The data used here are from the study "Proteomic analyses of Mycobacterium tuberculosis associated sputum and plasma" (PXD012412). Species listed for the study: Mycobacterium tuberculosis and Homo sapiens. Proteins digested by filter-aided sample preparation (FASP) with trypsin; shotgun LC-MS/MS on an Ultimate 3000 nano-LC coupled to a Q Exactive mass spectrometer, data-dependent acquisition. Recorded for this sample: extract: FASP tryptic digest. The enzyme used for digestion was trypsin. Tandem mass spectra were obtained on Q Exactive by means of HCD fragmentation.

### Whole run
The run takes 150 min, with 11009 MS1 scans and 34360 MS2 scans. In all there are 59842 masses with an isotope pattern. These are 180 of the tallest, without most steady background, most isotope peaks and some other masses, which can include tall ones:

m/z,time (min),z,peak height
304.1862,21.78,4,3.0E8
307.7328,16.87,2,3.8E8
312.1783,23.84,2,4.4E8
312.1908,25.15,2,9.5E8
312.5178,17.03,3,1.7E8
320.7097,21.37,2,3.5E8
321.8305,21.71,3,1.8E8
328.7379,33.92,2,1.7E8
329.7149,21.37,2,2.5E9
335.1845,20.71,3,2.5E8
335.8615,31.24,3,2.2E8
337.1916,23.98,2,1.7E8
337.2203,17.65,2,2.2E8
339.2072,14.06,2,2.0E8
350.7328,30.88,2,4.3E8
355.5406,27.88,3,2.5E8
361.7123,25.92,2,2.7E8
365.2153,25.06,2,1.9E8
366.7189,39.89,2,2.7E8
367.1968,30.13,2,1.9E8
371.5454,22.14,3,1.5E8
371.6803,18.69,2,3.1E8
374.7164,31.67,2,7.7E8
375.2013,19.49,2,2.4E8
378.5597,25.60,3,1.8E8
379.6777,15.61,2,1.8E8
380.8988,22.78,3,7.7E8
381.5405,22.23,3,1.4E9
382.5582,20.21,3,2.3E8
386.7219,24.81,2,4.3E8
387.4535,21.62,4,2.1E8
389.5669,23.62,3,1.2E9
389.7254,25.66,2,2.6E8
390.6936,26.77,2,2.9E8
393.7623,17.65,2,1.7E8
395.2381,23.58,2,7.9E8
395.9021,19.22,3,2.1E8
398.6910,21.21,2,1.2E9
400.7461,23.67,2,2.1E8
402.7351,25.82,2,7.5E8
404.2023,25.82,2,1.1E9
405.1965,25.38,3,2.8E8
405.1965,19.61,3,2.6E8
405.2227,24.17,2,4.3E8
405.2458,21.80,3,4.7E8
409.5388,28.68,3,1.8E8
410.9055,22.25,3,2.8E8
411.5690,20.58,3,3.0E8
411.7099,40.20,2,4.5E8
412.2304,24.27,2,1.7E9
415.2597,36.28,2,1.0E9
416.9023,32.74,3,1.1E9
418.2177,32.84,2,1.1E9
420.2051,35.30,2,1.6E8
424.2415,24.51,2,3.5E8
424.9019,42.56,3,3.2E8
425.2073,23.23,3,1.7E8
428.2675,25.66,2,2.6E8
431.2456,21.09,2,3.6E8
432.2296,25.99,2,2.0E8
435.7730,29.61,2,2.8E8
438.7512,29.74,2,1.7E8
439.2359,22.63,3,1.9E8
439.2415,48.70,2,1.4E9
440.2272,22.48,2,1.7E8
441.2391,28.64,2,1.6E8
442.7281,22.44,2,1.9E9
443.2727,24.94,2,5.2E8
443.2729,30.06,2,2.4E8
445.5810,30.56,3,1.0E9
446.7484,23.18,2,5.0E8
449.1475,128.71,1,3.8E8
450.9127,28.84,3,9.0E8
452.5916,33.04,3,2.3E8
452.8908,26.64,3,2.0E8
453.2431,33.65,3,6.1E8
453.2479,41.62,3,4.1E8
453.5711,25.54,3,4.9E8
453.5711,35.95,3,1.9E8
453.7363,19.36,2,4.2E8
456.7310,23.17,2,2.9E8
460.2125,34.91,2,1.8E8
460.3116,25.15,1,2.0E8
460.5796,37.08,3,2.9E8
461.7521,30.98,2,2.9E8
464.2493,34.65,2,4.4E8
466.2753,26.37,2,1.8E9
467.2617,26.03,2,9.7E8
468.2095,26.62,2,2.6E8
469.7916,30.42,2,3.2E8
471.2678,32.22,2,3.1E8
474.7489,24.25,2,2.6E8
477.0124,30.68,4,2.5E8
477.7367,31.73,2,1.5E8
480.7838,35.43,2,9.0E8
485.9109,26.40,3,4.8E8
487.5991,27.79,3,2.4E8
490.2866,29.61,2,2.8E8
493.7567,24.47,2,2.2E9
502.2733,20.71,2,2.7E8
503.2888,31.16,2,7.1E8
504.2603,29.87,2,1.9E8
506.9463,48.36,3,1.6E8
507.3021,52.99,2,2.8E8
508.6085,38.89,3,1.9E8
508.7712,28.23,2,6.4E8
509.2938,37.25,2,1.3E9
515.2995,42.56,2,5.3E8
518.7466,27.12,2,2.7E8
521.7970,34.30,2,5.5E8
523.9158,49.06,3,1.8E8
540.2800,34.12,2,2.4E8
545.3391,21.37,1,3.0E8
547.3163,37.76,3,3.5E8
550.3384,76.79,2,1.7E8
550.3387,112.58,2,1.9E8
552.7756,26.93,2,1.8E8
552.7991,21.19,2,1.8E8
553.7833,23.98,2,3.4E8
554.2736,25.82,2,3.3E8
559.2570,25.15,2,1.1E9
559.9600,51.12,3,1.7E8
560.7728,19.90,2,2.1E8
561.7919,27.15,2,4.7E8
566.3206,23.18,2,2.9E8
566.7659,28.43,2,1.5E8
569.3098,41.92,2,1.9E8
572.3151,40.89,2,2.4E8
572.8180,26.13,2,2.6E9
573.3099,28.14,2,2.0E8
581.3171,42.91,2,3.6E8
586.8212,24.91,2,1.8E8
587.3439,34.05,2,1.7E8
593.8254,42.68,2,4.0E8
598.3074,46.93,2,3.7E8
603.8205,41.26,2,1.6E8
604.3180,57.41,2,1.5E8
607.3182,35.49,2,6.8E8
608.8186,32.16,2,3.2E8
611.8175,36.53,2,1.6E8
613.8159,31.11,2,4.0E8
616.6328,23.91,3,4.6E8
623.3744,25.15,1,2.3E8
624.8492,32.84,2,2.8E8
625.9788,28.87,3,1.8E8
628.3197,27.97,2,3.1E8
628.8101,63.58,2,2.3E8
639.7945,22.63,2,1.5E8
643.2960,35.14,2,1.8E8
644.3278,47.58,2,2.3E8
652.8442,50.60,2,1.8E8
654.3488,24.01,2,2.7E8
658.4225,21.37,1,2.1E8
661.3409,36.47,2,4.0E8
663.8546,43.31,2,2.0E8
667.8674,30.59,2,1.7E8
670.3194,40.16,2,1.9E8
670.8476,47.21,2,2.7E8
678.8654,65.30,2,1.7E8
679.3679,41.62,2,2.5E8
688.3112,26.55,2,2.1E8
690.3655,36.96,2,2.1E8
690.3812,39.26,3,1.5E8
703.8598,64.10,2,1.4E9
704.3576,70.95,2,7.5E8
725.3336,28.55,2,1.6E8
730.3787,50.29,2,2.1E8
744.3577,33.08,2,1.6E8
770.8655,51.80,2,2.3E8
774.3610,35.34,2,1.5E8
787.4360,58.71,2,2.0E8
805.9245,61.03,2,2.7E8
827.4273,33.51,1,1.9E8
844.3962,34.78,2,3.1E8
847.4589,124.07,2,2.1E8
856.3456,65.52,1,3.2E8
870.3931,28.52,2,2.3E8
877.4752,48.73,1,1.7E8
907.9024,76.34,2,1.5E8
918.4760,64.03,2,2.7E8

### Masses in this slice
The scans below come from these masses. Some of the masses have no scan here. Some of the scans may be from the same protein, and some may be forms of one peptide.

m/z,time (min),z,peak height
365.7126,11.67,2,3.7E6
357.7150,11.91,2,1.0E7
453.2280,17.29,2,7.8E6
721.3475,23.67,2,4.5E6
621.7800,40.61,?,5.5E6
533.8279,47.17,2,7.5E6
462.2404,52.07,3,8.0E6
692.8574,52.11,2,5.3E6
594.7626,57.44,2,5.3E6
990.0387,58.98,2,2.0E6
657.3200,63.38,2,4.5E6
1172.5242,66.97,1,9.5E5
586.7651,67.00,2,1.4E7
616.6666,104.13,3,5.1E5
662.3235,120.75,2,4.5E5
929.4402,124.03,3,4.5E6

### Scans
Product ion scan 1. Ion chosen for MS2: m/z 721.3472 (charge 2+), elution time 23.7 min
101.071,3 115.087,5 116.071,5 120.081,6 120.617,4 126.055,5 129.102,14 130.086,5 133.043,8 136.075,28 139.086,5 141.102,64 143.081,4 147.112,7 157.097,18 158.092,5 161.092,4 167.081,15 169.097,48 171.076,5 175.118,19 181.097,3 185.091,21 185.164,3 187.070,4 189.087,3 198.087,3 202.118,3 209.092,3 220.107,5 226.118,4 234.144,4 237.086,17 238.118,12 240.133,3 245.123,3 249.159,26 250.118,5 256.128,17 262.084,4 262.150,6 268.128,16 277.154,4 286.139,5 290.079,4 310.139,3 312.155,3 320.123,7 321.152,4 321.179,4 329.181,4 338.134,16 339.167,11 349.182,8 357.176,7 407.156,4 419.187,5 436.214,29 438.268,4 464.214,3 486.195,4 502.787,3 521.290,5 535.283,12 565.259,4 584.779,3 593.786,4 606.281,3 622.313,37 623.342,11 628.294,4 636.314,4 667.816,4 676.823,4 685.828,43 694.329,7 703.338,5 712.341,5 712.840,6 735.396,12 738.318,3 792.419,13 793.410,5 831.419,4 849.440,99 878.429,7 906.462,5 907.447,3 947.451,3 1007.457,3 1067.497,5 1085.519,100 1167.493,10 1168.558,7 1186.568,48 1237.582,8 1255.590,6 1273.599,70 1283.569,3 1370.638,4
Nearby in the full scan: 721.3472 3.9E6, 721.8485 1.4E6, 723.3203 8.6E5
Ions assigned: none
Possible identities: unidentified

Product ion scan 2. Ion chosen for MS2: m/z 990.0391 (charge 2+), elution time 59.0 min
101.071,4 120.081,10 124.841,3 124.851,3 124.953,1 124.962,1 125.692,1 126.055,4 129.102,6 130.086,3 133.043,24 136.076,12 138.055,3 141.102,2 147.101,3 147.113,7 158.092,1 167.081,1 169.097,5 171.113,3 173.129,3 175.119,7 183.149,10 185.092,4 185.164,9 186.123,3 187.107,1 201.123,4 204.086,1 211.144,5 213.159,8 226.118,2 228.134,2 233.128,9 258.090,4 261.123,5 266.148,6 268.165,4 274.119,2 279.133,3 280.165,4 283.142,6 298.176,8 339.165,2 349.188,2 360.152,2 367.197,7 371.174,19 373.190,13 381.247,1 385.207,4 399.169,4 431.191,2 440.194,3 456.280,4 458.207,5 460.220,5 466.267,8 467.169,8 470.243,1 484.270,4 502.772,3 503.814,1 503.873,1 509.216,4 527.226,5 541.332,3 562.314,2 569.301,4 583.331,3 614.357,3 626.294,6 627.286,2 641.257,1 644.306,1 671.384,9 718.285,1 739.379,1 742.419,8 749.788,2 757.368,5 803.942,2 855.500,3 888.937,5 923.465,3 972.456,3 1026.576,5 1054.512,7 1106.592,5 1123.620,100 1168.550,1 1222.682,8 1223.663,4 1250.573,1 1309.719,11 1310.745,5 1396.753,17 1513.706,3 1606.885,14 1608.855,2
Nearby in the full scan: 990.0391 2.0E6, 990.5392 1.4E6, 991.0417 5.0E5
Ions assigned: 175.12 [y1 +R] | 614.36 [y5] | 671.38 [y6 +G] | 742.42 [y7 +A] | 855.50 [y8 +L] | 1026.58 [y10 +GN] | 1123.62 [y11 +P] | 562.31 [y11^2+] | 1222.68 [y12 +V] | 1309.72 [y13 +S] | 1396.75 [y14 +S] | 1606.89 [y16 +PI] | 803.94 [y16^2+] | 213.16 [b2 +VI] | 373.19 [b3 +C[Carbamidomethyl]] | 470.24 [b4 +P] | 583.33 [b5 +I] | 158.09 [y1-NH3] | 1106.59 [y11-NH3] | 739.38 [b7-H2O] | 185.16 [a2] | 169.10 [internal SV-H2O] | 173.13 [internal IS-CO] | 183.15 [internal PI-CO] | 187.11 [internal SV] | 201.12 [internal IS] | 211.14 [internal PI] | 226.12 [internal AGP] | 228.13 [internal NL] | 258.09 [internal C[Carbamidomethyl]P] | 274.12 [internal IC[Carbamidomethyl]] | 280.17 [internal PIS-H2O] | 298.18 [internal PIS] | 371.17 [internal IC[Carbamidomethyl]P] | 385.21 [internal PISS] | 458.21 [internal C[Carbamidomethyl]PIS] | 101.07 [imm(Q)] | 133.04 [imm(C(cam))]
Possible identities:
1) VIC[Carbamidomethyl]PISSVPGNLAGPTQLR 0.99
Source protein: Desmoglein-3 (DSG3, P32926)

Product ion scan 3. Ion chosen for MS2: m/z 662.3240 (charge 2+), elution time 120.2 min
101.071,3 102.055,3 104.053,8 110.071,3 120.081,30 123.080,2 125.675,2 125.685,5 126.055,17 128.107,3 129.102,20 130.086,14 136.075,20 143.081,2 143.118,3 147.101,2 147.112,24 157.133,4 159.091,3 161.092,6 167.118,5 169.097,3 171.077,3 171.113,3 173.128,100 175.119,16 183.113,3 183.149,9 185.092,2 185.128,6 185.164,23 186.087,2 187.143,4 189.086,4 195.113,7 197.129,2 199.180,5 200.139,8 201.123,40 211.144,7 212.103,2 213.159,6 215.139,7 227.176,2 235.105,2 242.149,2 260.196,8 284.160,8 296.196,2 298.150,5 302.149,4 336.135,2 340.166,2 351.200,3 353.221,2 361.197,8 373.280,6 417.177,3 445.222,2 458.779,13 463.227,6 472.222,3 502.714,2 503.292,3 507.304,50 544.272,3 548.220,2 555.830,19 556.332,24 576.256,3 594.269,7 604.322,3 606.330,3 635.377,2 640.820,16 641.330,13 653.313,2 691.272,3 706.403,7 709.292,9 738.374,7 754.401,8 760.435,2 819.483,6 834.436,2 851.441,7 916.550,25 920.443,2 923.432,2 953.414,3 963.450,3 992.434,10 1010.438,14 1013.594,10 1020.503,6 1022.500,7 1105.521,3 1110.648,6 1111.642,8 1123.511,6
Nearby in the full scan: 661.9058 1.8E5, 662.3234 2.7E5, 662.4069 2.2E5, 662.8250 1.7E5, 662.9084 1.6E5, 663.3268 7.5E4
Ions assigned: 147.11 [y1 +K] | 594.27 [y4 +M[Oxidation]FH[Oxidation]] | 709.29 [y5 +D] | 953.41 [y7 +MI] | 1010.44 [y8 +G] | 1123.51 [y9 +I] | 201.12 [b2 +SI] | 129.10 [y1-H2O] | 130.09 [y1-NH3] | 576.26 [y4-H2O] | 691.27 [y5-H2O] | 992.43 [y8-H2O] | 1105.52 [y9-H2O] | 183.11 [b2-H2O] | 296.20 [b3-H2O] | 353.22 [b4-H2O] | 173.13 [a2] | 653.31 [precursor-H2O^2+] | 302.15 [internal IGM] | 417.18 [internal GMID] | 104.05 [imm(M)] | 110.07 [imm(H)] | 120.08 [imm(F)]
Possible identities:
1) SIIGMIDM[Oxidation]FH[Oxidation]K 0.75
Source protein: Protein S100-A7 (S100A7, P31151) (or a close relative), if the peptide is right

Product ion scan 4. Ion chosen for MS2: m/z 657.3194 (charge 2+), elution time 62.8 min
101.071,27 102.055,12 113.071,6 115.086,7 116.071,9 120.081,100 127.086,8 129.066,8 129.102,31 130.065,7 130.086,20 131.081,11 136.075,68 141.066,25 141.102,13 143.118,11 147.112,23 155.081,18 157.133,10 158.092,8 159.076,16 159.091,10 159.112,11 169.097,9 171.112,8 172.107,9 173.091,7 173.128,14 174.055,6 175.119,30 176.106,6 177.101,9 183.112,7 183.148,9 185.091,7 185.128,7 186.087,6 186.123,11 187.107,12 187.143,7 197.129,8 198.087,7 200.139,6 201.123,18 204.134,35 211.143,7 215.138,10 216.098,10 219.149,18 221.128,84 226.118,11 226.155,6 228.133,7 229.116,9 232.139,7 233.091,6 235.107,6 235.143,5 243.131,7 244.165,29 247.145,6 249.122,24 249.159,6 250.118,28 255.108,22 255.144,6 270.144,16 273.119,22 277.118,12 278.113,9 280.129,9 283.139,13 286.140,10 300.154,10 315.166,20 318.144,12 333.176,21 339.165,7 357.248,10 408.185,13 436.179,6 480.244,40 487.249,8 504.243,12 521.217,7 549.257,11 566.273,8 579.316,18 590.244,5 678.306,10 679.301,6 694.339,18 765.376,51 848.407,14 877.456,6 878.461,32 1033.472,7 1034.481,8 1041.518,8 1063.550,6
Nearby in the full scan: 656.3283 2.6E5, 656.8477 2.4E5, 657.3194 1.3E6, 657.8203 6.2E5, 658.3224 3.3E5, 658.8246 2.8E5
Ions assigned: 147.11 [y1 +K] | 333.18 [y2 +E[Carbamidomethyl]] | 480.24 [y3 +F] | 579.32 [y4 +V] | 694.34 [y5 +D] | 765.38 [y6 +A] | 878.46 [y7 +L] | 1041.52 [y8 +Y] | 159.08 [b2 +GT] | 273.12 [b3 +N] | 436.18 [b4 +Y] | 129.10 [y1-H2O] | 130.09 [y1-NH3] | 315.17 [y2-H2O] | 141.07 [b2-H2O] | 255.11 [b3-H2O] | 131.08 [a2] | 408.19 [a4] | 286.14 [internal ADV] | 300.15 [internal LAD] | 120.08 [imm(F)] | 136.08 [imm(Y)]
Possible identities:
1) GTNYLADVFE[Carbamidomethyl]K 0.70
2) GTNYLADVFEK[Carbamidomethyl] 0.05
The peaks do not settle the modification site.
Source protein: Protein S100-A7 (S100A7, P31151), if the peptide is right

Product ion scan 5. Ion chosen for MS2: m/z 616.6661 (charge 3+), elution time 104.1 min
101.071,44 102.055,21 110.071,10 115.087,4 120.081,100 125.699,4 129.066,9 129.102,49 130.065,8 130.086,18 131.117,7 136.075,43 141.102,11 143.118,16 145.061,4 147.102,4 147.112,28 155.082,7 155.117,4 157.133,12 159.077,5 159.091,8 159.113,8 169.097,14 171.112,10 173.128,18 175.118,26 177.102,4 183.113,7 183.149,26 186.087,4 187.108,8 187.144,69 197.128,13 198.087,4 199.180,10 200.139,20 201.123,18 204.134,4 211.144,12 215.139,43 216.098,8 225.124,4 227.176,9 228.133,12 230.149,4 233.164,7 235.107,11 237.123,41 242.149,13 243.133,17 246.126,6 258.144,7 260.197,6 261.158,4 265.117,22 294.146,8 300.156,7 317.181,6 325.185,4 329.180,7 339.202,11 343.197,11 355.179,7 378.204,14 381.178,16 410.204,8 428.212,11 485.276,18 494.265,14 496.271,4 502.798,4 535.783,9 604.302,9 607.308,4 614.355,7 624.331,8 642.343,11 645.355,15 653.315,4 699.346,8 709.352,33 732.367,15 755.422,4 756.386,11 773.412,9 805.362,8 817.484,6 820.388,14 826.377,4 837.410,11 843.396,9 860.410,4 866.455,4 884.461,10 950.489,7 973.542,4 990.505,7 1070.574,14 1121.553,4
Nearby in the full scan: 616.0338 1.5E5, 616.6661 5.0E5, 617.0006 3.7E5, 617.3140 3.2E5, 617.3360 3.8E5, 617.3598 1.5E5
Ions assigned: 147.11 [y1 +K] | 381.18 [y3 +AM[Dioxidation]] | 494.27 [y4 +L] | 709.35 [y6 +SQ] | 355.18 [y6^2+] | 837.41 [y7 +Q] | 950.49 [y8 +L] | 215.14 [b2 +TL] | 343.20 [b3 +Q] | 129.10 [y1-H2O] | 130.09 [y1-NH3] | 820.39 [y7-NH3] | 410.20 [y7-H2O^2+] | 197.13 [b2-H2O] | 325.19 [b3-H2O] | 187.14 [a2] | 329.18 [internal LQS] | 101.07 [imm(Q)] | 102.06 [imm(E)]
Possible identities:
1) TLQALEIELQSQLAM[Dioxidation]K 0.90
Source protein: Keratin, type I cytoskeletal 24 (KRT24, Q2M2I5) (or a close relative), a common contaminant

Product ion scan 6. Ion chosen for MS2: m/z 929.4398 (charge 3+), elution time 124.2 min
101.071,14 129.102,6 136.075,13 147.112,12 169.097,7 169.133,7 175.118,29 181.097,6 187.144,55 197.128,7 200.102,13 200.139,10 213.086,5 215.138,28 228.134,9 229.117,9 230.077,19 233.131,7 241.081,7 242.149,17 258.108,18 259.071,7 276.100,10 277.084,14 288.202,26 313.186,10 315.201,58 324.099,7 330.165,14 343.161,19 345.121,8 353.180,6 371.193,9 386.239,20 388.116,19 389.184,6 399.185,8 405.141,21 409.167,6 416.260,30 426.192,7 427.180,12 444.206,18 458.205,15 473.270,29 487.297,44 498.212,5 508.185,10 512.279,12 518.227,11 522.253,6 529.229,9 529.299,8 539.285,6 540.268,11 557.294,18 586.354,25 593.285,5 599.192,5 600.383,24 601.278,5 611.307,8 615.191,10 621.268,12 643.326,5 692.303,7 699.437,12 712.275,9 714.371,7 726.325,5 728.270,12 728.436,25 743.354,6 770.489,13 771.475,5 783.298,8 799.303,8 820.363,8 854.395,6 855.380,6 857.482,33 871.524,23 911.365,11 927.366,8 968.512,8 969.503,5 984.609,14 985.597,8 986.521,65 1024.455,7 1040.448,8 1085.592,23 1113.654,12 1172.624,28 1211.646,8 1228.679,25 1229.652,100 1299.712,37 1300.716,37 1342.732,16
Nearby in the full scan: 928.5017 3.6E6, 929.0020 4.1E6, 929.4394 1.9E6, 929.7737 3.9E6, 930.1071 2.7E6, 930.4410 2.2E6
Ions assigned: 175.12 [y1 +R] | 288.20 [y2 +L] | 416.26 [y3 +Q] | 487.30 [y4 +A] | 600.38 [y5 +L] | 728.44 [y6 +Q] | 857.48 [y7 +E] | 986.52 [y8 +E] | 1085.59 [y9 +V] | 1172.62 [y10 +S] | 1229.65 [y11 +G] | 1342.73 [y12 +I] | 324.10 [b2 +YC[Carbamidomethyl]] | 615.19 [b4 +M[Dioxidation]Q] | 728.27 [b5 +L] | 799.30 [b6 +A] | 927.37 [b7 +Q] | 1040.45 [b8 +I] | 968.51 [y8-H2O] | 969.50 [y8-NH3] | 1211.65 [y11-H2O] | 313.19 [internal QLA] | 353.18 [internal IQE-H2O] | 371.19 [internal IQE] | 405.14 [internal QEM[Oxidation]] | 518.23 [internal IQEM[Oxidation]] | 101.07 [imm(Q)] | 136.08 [imm(Y)]
Possible identities:
1) YC[Carbamidomethyl]M[Dioxidation]QLAQIQEM[Oxidation]IGSVEEQLAQLR 0.90
Source protein: Keratin, type I cytoskeletal 14 (KRT14, P02533) (or a close relative), a common contaminant

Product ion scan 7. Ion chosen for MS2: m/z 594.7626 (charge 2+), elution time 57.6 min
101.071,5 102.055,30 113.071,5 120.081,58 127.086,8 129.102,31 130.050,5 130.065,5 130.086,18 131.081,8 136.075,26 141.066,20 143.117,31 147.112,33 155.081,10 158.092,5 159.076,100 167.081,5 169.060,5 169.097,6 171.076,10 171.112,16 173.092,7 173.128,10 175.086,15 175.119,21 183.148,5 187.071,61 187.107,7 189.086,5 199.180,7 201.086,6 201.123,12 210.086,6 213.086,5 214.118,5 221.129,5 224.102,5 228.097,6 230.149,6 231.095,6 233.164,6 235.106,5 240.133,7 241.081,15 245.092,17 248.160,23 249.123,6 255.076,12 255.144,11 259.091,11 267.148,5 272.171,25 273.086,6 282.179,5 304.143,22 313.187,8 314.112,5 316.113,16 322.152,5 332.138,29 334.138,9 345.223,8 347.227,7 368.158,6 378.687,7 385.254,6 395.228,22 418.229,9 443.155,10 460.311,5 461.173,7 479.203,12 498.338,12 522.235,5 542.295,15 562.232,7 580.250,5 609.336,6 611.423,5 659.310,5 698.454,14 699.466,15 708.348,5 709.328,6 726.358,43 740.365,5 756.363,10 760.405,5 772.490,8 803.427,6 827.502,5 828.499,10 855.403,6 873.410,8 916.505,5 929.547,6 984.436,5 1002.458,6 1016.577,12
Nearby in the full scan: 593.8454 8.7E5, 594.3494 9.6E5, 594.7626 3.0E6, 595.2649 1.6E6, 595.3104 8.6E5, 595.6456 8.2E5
Ions assigned: 147.11 [y1 +K] | 248.16 [y2 +T] | 395.23 [y3 +F] | 542.30 [y4 +F] | 873.41 [y6 +EW[Oxidation]] | 1002.46 [y7 +E] | 187.07 [b2 +DA] | 316.11 [b3 +E] | 129.10 [y1-H2O] | 130.09 [y1-NH3] | 230.15 [y2-H2O] | 726.36 [y5-H2O] | 855.40 [y6-H2O] | 984.44 [y7-H2O] | 169.06 [b2-H2O] | 159.08 [a2] | 102.06 [imm(E)] | 120.08 [imm(F)]
Possible identities:
1) DAEEW[Oxidation]FFTK 0.75
Source protein: Keratin, type I cytoskeletal 14 (KRT14, P02533) (or a close relative), a common contaminant, if the peptide is right

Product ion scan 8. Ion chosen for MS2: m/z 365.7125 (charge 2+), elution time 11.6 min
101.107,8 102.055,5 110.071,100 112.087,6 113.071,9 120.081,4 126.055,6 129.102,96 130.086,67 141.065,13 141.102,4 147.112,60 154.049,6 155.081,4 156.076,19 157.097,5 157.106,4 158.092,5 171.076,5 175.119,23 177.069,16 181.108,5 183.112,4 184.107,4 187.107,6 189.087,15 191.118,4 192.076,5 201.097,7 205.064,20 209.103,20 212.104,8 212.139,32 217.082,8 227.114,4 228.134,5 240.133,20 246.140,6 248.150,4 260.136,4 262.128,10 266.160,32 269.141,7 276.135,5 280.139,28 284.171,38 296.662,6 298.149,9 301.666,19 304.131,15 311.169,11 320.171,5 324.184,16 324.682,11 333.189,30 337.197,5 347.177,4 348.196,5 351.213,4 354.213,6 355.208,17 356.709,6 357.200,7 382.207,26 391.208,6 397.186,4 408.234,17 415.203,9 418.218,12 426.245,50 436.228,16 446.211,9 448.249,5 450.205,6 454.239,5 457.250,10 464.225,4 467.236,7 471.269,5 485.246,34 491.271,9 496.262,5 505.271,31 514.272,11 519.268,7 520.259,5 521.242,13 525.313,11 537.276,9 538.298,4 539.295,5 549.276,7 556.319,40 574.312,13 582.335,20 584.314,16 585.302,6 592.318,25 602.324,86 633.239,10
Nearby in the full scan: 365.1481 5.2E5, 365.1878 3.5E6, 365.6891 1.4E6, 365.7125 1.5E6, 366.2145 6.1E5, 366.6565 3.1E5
Ions assigned: none
Possible identities: unknown

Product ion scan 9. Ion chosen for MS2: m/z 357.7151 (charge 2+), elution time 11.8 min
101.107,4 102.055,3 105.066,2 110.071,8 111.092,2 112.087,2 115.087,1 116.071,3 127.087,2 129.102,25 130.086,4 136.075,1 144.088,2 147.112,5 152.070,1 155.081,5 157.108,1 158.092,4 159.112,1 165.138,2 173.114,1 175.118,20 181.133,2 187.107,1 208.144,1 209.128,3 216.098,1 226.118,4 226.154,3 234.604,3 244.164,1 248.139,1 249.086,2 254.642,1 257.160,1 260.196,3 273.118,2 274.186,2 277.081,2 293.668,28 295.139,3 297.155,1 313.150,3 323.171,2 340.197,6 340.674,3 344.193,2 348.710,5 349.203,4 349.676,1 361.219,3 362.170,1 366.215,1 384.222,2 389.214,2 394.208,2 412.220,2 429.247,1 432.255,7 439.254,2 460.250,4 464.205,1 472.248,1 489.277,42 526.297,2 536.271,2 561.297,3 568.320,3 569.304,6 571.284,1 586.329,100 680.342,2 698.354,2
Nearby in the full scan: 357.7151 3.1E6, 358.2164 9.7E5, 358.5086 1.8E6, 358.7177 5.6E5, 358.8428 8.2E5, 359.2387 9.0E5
Ions assigned: 175.12 [y1 +R] | 274.19 [y2 +V] | 361.22 [y3 +S] | 432.26 [y4 +A] | 489.28 [y5 +G] | 586.33 [y6 +P] | 293.67 [y6^2+] | 226.15 [b2 +KP] | 157.11 [y1-H2O] | 158.09 [y1-NH3] | 257.16 [y2-NH3] | 344.19 [y3-NH3] | 472.25 [y5-NH3] | 568.32 [y6-H2O] | 569.30 [y6-NH3] | 208.14 [b2-H2O] | 209.13 [b2-NH3] | 101.11 [a1] | 348.71 [precursor-H2O^2+] | 349.20 [precursor-NH3^2+] | 127.09 [internal PG-CO] | 155.08 [internal PG] | 159.11 [internal SV-CO] | 187.11 [internal SV] | 216.10 [internal GAS] | 226.12 [internal PGA] | 313.15 [internal PGAS] | 412.22 [internal PGASV] | 112.09 [imm(R-NH3)]
Possible identities:
1) KPGASVR 0.99
Source protein: Immunoglobulin epsilon heavy chain (P0DOX4)
Further peaks fit a co-eluting peptide: KSC[Carbamidomethyl]HTAVDR (3+, m/z 358.51): 389.21 [y3] | 460.25 [y4] | 561.30 [y5] | 698.35 [y6]

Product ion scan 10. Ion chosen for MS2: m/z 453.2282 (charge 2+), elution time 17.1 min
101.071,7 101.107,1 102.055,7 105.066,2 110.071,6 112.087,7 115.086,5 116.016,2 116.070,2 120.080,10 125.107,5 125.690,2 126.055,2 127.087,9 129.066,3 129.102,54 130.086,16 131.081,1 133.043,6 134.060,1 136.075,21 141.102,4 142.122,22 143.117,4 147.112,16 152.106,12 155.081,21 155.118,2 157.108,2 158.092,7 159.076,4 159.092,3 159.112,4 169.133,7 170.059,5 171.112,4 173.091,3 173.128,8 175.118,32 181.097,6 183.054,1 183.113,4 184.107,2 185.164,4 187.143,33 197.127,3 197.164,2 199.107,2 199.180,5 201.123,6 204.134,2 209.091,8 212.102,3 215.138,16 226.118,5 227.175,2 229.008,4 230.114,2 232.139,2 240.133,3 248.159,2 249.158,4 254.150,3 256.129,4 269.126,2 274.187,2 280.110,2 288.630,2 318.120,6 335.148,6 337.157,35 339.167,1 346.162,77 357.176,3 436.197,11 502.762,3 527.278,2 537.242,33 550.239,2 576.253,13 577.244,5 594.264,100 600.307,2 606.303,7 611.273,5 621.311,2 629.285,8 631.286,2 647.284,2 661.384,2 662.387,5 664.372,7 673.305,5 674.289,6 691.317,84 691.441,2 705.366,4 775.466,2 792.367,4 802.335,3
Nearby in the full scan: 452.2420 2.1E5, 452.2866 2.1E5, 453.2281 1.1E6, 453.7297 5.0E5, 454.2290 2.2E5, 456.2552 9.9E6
Ions assigned: 175.12 [y1 +R] | 335.15 [y2 +C[Carbamidomethyl]] | 436.20 [y3 +T] | 537.24 [y4 +T] | 269.13 [y4^2+] | 594.26 [y5 +G] | 691.32 [y6 +P] | 346.16 [y6^2+] | 792.37 [y7 +T] | 215.14 [b2 +LT] | 157.11 [y1-H2O] | 158.09 [y1-NH3] | 318.12 [y2-NH3] | 576.25 [y5-H2O] | 288.63 [y5-H2O^2+] | 673.31 [y6-H2O] | 674.29 [y6-NH3] | 337.16 [y6-H2O^2+] | 197.13 [b2-H2O] | 187.14 [a2] | 127.09 [internal PG-CO] | 131.08 [internal GT-CO] | 155.08 [internal PG] | 159.08 [internal GT] | 171.11 [internal TP-CO] | 181.10 [internal TP-H2O] | 199.11 [internal TP] | 256.13 [internal TPG] | 357.18 [internal TPGT] | 112.09 [imm(R-NH3)] | 133.04 [imm(C(cam))]
Possible identities:
1) LTPGTTC[Carbamidomethyl]R 0.99
Source protein: Kallikrein-13 (KLK13, Q9UKR3)

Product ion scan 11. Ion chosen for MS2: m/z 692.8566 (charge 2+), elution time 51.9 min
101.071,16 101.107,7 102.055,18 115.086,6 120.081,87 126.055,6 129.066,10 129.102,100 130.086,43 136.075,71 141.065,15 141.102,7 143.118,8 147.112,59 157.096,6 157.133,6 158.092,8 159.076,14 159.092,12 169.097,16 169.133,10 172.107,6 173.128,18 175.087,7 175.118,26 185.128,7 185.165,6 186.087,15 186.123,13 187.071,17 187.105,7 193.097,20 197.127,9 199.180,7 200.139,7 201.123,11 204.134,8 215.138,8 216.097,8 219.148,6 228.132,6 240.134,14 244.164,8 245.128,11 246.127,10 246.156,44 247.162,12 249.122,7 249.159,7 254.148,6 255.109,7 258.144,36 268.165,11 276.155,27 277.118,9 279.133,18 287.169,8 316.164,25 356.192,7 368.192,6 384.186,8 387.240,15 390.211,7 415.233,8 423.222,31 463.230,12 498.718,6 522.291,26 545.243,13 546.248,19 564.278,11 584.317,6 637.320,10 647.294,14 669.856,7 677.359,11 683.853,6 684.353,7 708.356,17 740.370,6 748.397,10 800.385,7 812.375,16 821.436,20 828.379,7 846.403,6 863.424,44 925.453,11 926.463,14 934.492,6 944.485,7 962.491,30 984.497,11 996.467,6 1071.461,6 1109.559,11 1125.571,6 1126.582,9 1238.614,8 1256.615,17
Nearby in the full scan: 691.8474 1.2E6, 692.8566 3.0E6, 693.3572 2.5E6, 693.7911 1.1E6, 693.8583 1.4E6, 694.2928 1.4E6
Ions assigned: 147.11 [y1 +K] | 276.16 [y2 +E] | 423.22 [y3 +F] | 522.29 [y4 +V] | 637.32 [y5 +D] | 708.36 [y6 +A] | 821.44 [y7 +L] | 984.50 [y8 +Y] | 1256.62 [y11 +GTN] | 186.12 [b2 +KG] | 287.17 [b3 +T] | 564.28 [b5 +NY] | 677.36 [b6 +L] | 748.40 [b7 +A] | 863.42 [b8 +D] | 962.49 [b9 +V] | 1109.56 [b10 +F] | 129.10 [y1-H2O] | 130.09 [y1-NH3] | 258.14 [y2-H2O] | 169.10 [b2-NH3] | 384.19 [b4-NH3] | 846.40 [b8-NH3] | 944.49 [b9-H2O] | 101.11 [a1] | 934.49 [a9] | 683.85 [precursor-H2O^2+] | 141.07 [internal GT-H2O] | 157.13 [internal LA-CO] | 159.08 [internal GT] | 185.13 [internal LA] | 187.07 [internal AD] | 216.10 [internal TN] | 249.12 [internal FE-CO] | 277.12 [internal FE] | 102.06 [imm(E)] | 120.08 [imm(F)] | 136.08 [imm(Y)] | 684.35 [precursor-H2O^2+ isotope]
Possible identities:
1) KGTNYLADVFEK 0.99
Source protein: Protein S100-A7 (S100A7, P31151)

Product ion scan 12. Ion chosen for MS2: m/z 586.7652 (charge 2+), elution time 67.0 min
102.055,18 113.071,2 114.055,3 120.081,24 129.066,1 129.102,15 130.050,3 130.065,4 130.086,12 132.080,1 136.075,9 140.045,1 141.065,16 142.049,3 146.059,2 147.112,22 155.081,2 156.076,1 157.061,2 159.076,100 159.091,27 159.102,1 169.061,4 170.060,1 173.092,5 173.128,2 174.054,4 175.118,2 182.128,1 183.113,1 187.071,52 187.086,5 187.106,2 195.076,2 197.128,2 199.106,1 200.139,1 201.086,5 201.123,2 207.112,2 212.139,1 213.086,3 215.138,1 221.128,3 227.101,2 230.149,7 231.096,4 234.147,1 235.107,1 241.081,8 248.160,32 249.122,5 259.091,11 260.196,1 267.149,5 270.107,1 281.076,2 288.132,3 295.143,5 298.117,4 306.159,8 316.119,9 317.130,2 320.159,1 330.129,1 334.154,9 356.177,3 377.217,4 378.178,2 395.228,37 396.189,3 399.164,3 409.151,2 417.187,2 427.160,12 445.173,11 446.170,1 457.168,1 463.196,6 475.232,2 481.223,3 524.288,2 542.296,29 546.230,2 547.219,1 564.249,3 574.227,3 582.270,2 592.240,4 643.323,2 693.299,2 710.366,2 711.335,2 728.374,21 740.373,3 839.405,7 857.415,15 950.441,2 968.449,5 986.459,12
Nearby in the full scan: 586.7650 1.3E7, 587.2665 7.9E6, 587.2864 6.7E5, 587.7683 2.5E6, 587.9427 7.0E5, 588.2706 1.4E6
Ions assigned: 147.11 [y1 +K] | 248.16 [y2 +T] | 395.23 [y3 +F] | 542.30 [y4 +F] | 728.37 [y5 +W] | 857.42 [y6 +E] | 986.46 [y7 +E] | 187.07 [b2 +DA] | 129.10 [y1-H2O] | 130.09 [y1-NH3] | 230.15 [y2-H2O] | 377.22 [y3-H2O] | 524.29 [y4-H2O] | 710.37 [y5-H2O] | 356.18 [y5-NH3^2+] | 839.41 [y6-H2O] | 968.45 [y7-H2O] | 169.06 [b2-H2O] | 159.08 [a2] | 173.09 [internal AE-CO] | 201.09 [internal AE] | 221.13 [internal FT-CO] | 231.10 [internal EE-CO] | 241.08 [internal EE-H2O] | 249.12 [internal FT] | 259.09 [internal EE] | 267.15 [internal FF-CO] | 295.14 [internal FF] | 306.16 [internal WF-CO] | 330.13 [internal AEE] | 334.15 [internal WF] | 378.18 [internal FFT-H2O] | 396.19 [internal FFT] | 427.16 [internal EEW-H2O] | 445.17 [internal EEW] | 463.20 [internal EWF] | 481.22 [internal WFF] | 582.27 [internal WFFT] | 592.24 [internal EEWF] | 102.06 [imm(E)] | 120.08 [imm(F)] | 159.09 [imm(W)]
Possible identities:
1) DAEEWFFTK 0.99
Source protein: Keratin, type I cytoskeletal 14 (KRT14, P02533) (or a close relative), a common contaminant

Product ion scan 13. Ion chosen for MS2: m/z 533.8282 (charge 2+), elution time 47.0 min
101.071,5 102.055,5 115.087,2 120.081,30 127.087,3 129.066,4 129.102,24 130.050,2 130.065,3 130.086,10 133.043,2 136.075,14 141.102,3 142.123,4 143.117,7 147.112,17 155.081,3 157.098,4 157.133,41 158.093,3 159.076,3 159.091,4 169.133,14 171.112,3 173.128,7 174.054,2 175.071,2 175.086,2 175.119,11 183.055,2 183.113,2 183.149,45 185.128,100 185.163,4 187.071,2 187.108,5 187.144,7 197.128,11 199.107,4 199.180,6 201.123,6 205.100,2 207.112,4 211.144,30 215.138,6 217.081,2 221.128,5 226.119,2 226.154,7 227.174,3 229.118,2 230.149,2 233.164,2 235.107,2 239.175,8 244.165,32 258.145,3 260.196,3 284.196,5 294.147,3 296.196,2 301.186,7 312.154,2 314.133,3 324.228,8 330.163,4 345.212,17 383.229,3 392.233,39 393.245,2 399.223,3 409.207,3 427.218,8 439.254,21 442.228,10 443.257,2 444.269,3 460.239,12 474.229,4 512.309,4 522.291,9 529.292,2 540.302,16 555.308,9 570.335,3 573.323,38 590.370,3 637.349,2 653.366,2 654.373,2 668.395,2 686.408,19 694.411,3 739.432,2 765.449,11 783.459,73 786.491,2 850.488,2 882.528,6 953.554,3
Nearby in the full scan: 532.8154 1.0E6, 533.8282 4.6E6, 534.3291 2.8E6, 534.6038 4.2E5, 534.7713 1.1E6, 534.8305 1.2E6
Ions assigned: 147.11 [y1 +K] | 244.17 [y2 +P] | 345.21 [y3 +T] | 460.24 [y4 +D] | 573.32 [y5 +I] | 686.41 [y6 +I] | 783.46 [y7 +P] | 392.23 [y7^2+] | 882.53 [y8 +V] | 185.13 [b2 +LA] | 284.20 [b3 +V] | 129.10 [y1-H2O] | 130.09 [y1-NH3] | 226.15 [y2-H2O] | 442.23 [y4-H2O] | 555.31 [y5-H2O] | 668.40 [y6-H2O] | 765.45 [y7-H2O] | 383.23 [y7-H2O^2+] | 157.13 [a2] | 143.12 [internal AV-CO] | 169.13 [internal VP-CO] | 171.11 [internal AV] | 183.15 [internal PI-CO] | 197.13 [internal VP] | 199.11 [internal TP] | 199.18 [internal II-CO] | 201.12 [internal ID-CO] | 211.14 [internal PI] | 217.08 [internal DT] | 227.17 [internal II] | 229.12 [internal ID] | 312.15 [internal IDT-H2O] | 314.13 [internal DTP] | 324.23 [internal PII] | 330.16 [internal IDT] | 427.22 [internal IDTP] | 439.25 [internal PIID] | 540.30 [internal PIIDT]
Possible identities:
1) LAVPIIDTPK 0.99
Source protein: Serine protease 27 (PRSS27, Q9BQR3)

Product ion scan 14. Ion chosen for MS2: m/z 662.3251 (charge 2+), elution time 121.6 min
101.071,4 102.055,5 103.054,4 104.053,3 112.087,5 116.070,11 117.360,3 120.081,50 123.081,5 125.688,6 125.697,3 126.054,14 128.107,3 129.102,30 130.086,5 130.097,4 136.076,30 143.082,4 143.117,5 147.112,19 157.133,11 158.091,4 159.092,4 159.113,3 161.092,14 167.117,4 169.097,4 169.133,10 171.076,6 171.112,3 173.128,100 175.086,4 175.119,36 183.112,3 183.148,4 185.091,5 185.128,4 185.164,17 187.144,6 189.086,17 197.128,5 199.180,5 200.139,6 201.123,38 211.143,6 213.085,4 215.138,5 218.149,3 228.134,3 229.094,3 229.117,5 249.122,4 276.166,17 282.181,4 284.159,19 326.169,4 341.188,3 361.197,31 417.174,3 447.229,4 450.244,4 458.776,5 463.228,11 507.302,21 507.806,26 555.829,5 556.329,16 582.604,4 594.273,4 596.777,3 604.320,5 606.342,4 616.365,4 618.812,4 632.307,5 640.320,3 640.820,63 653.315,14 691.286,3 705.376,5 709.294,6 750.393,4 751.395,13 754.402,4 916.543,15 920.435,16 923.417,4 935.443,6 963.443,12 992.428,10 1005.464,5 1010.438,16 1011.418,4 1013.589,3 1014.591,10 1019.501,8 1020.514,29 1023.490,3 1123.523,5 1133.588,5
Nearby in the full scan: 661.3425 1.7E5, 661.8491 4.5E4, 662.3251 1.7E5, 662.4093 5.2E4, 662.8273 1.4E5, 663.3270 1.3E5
Ions assigned: 147.11 [y1 +K] | 447.23 [y3 +FH[Oxidation]] | 594.27 [y4 +M[Oxidation]] | 709.29 [y5 +D] | 1010.44 [y8 +GMI] | 1123.52 [y9 +I] | 618.81 [y10^2+ +I] | 201.12 [b2 +SI] | 129.10 [y1-H2O] | 130.09 [y1-NH3] | 691.29 [y5-H2O] | 992.43 [y8-H2O] | 183.11 [b2-H2O] | 173.13 [a2] | 653.32 [precursor-H2O^2+] | 104.05 [imm(M)] | 120.08 [imm(F)]
Possible identities:
1) SIIGMIDM[Oxidation]FH[Oxidation]K 0.75
Source protein: Protein S100-A7 (S100A7, P31151) (or a close relative), if the peptide is right

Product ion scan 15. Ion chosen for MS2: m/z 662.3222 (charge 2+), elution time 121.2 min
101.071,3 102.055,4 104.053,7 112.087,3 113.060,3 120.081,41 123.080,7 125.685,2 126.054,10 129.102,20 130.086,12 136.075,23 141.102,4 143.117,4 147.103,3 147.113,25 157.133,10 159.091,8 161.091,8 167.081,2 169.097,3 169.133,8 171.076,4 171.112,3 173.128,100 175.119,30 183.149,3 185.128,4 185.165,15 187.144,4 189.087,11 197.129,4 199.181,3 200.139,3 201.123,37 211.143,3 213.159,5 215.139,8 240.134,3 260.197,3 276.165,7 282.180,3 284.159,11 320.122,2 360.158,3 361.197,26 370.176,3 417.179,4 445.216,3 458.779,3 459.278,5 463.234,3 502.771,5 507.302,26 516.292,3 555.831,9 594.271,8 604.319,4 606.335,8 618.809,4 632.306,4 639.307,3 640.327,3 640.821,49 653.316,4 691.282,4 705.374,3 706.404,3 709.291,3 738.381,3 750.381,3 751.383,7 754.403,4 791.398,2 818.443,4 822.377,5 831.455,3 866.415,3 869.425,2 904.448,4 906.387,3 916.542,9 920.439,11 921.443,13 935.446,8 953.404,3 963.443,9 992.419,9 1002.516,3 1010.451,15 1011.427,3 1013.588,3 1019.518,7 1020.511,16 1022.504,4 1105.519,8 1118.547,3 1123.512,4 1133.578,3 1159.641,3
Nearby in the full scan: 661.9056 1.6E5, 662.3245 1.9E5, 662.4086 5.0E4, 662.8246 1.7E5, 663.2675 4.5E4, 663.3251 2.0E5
Ions assigned: 147.11 [y1 +K] | 594.27 [y4 +M[Dioxidation]FH] | 709.29 [y5 +D] | 822.38 [y6 +I] | 953.40 [y7 +M] | 1010.45 [y8 +G] | 1123.51 [y9 +I] | 618.81 [y10^2+ +I] | 201.12 [b2 +SI] | 129.10 [y1-H2O] | 130.09 [y1-NH3] | 691.28 [y5-H2O] | 992.42 [y8-H2O] | 1105.52 [y9-H2O] | 173.13 [a2] | 653.32 [precursor-H2O^2+] | 360.16 [internal MID] | 417.18 [internal GMID] | 104.05 [imm(M)] | 120.08 [imm(F)]
Possible identities:
1) SIIGMIDM[Dioxidation]FHK 0.65
Source protein: Protein S100-A7 (S100A7, P31151) (or a close relative), if the peptide is right

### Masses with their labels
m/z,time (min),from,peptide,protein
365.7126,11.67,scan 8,not assigned,-
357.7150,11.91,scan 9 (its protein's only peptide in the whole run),KPGASVR,Immunoglobulin epsilon heavy chain (P0DOX4) (rests on one peptide)
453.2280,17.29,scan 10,LTPGTTC[Carbamidomethyl]R,KLK13
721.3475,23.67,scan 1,not assigned,-
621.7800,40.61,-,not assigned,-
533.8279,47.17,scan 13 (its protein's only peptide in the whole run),LAVPIIDTPK,PRSS27 (rests on one peptide)
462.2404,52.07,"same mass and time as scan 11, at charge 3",KGTNYLADVFEK,S100A7
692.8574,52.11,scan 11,KGTNYLADVFEK,S100A7
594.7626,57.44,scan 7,DAEEW[Oxidation]FFTK (uncertain),"KRT14 (or a close relative), a contaminant, if the peptide is right"
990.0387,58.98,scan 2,VIC[Carbamidomethyl]PISSVPGNLAGPTQLR,DSG3
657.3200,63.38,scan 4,GTNYLADVFE[Carbamidomethyl]K (uncertain),"S100A7, if the peptide is right"
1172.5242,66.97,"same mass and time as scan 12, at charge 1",DAEEWFFTK,"KRT14 (or a close relative), a contaminant"
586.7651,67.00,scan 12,DAEEWFFTK,"KRT14 (or a close relative), a contaminant"
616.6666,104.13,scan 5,TLQALEIELQSQLAM[Dioxidation]K,"KRT24 (or a close relative), a contaminant"
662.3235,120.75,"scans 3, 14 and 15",SIIGMIDM[Oxidation]FH[Oxidation]K (uncertain),"S100A7 (or a close relative), if the peptide is right"
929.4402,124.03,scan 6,YC[Carbamidomethyl]M[Dioxidation]QLAQIQEM[Oxidation]IGSVEEQLAQLR,"KRT14 (or a close relative), a contaminant"

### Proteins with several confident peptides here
- Scans 6 and 12: 2 peptides of Keratin, type I cytoskeletal 14 (KRT14, P02533), a common contaminant. These scans cover residues 301-309 and 366-388 of its 472 residues. Scan 7 may belong here too.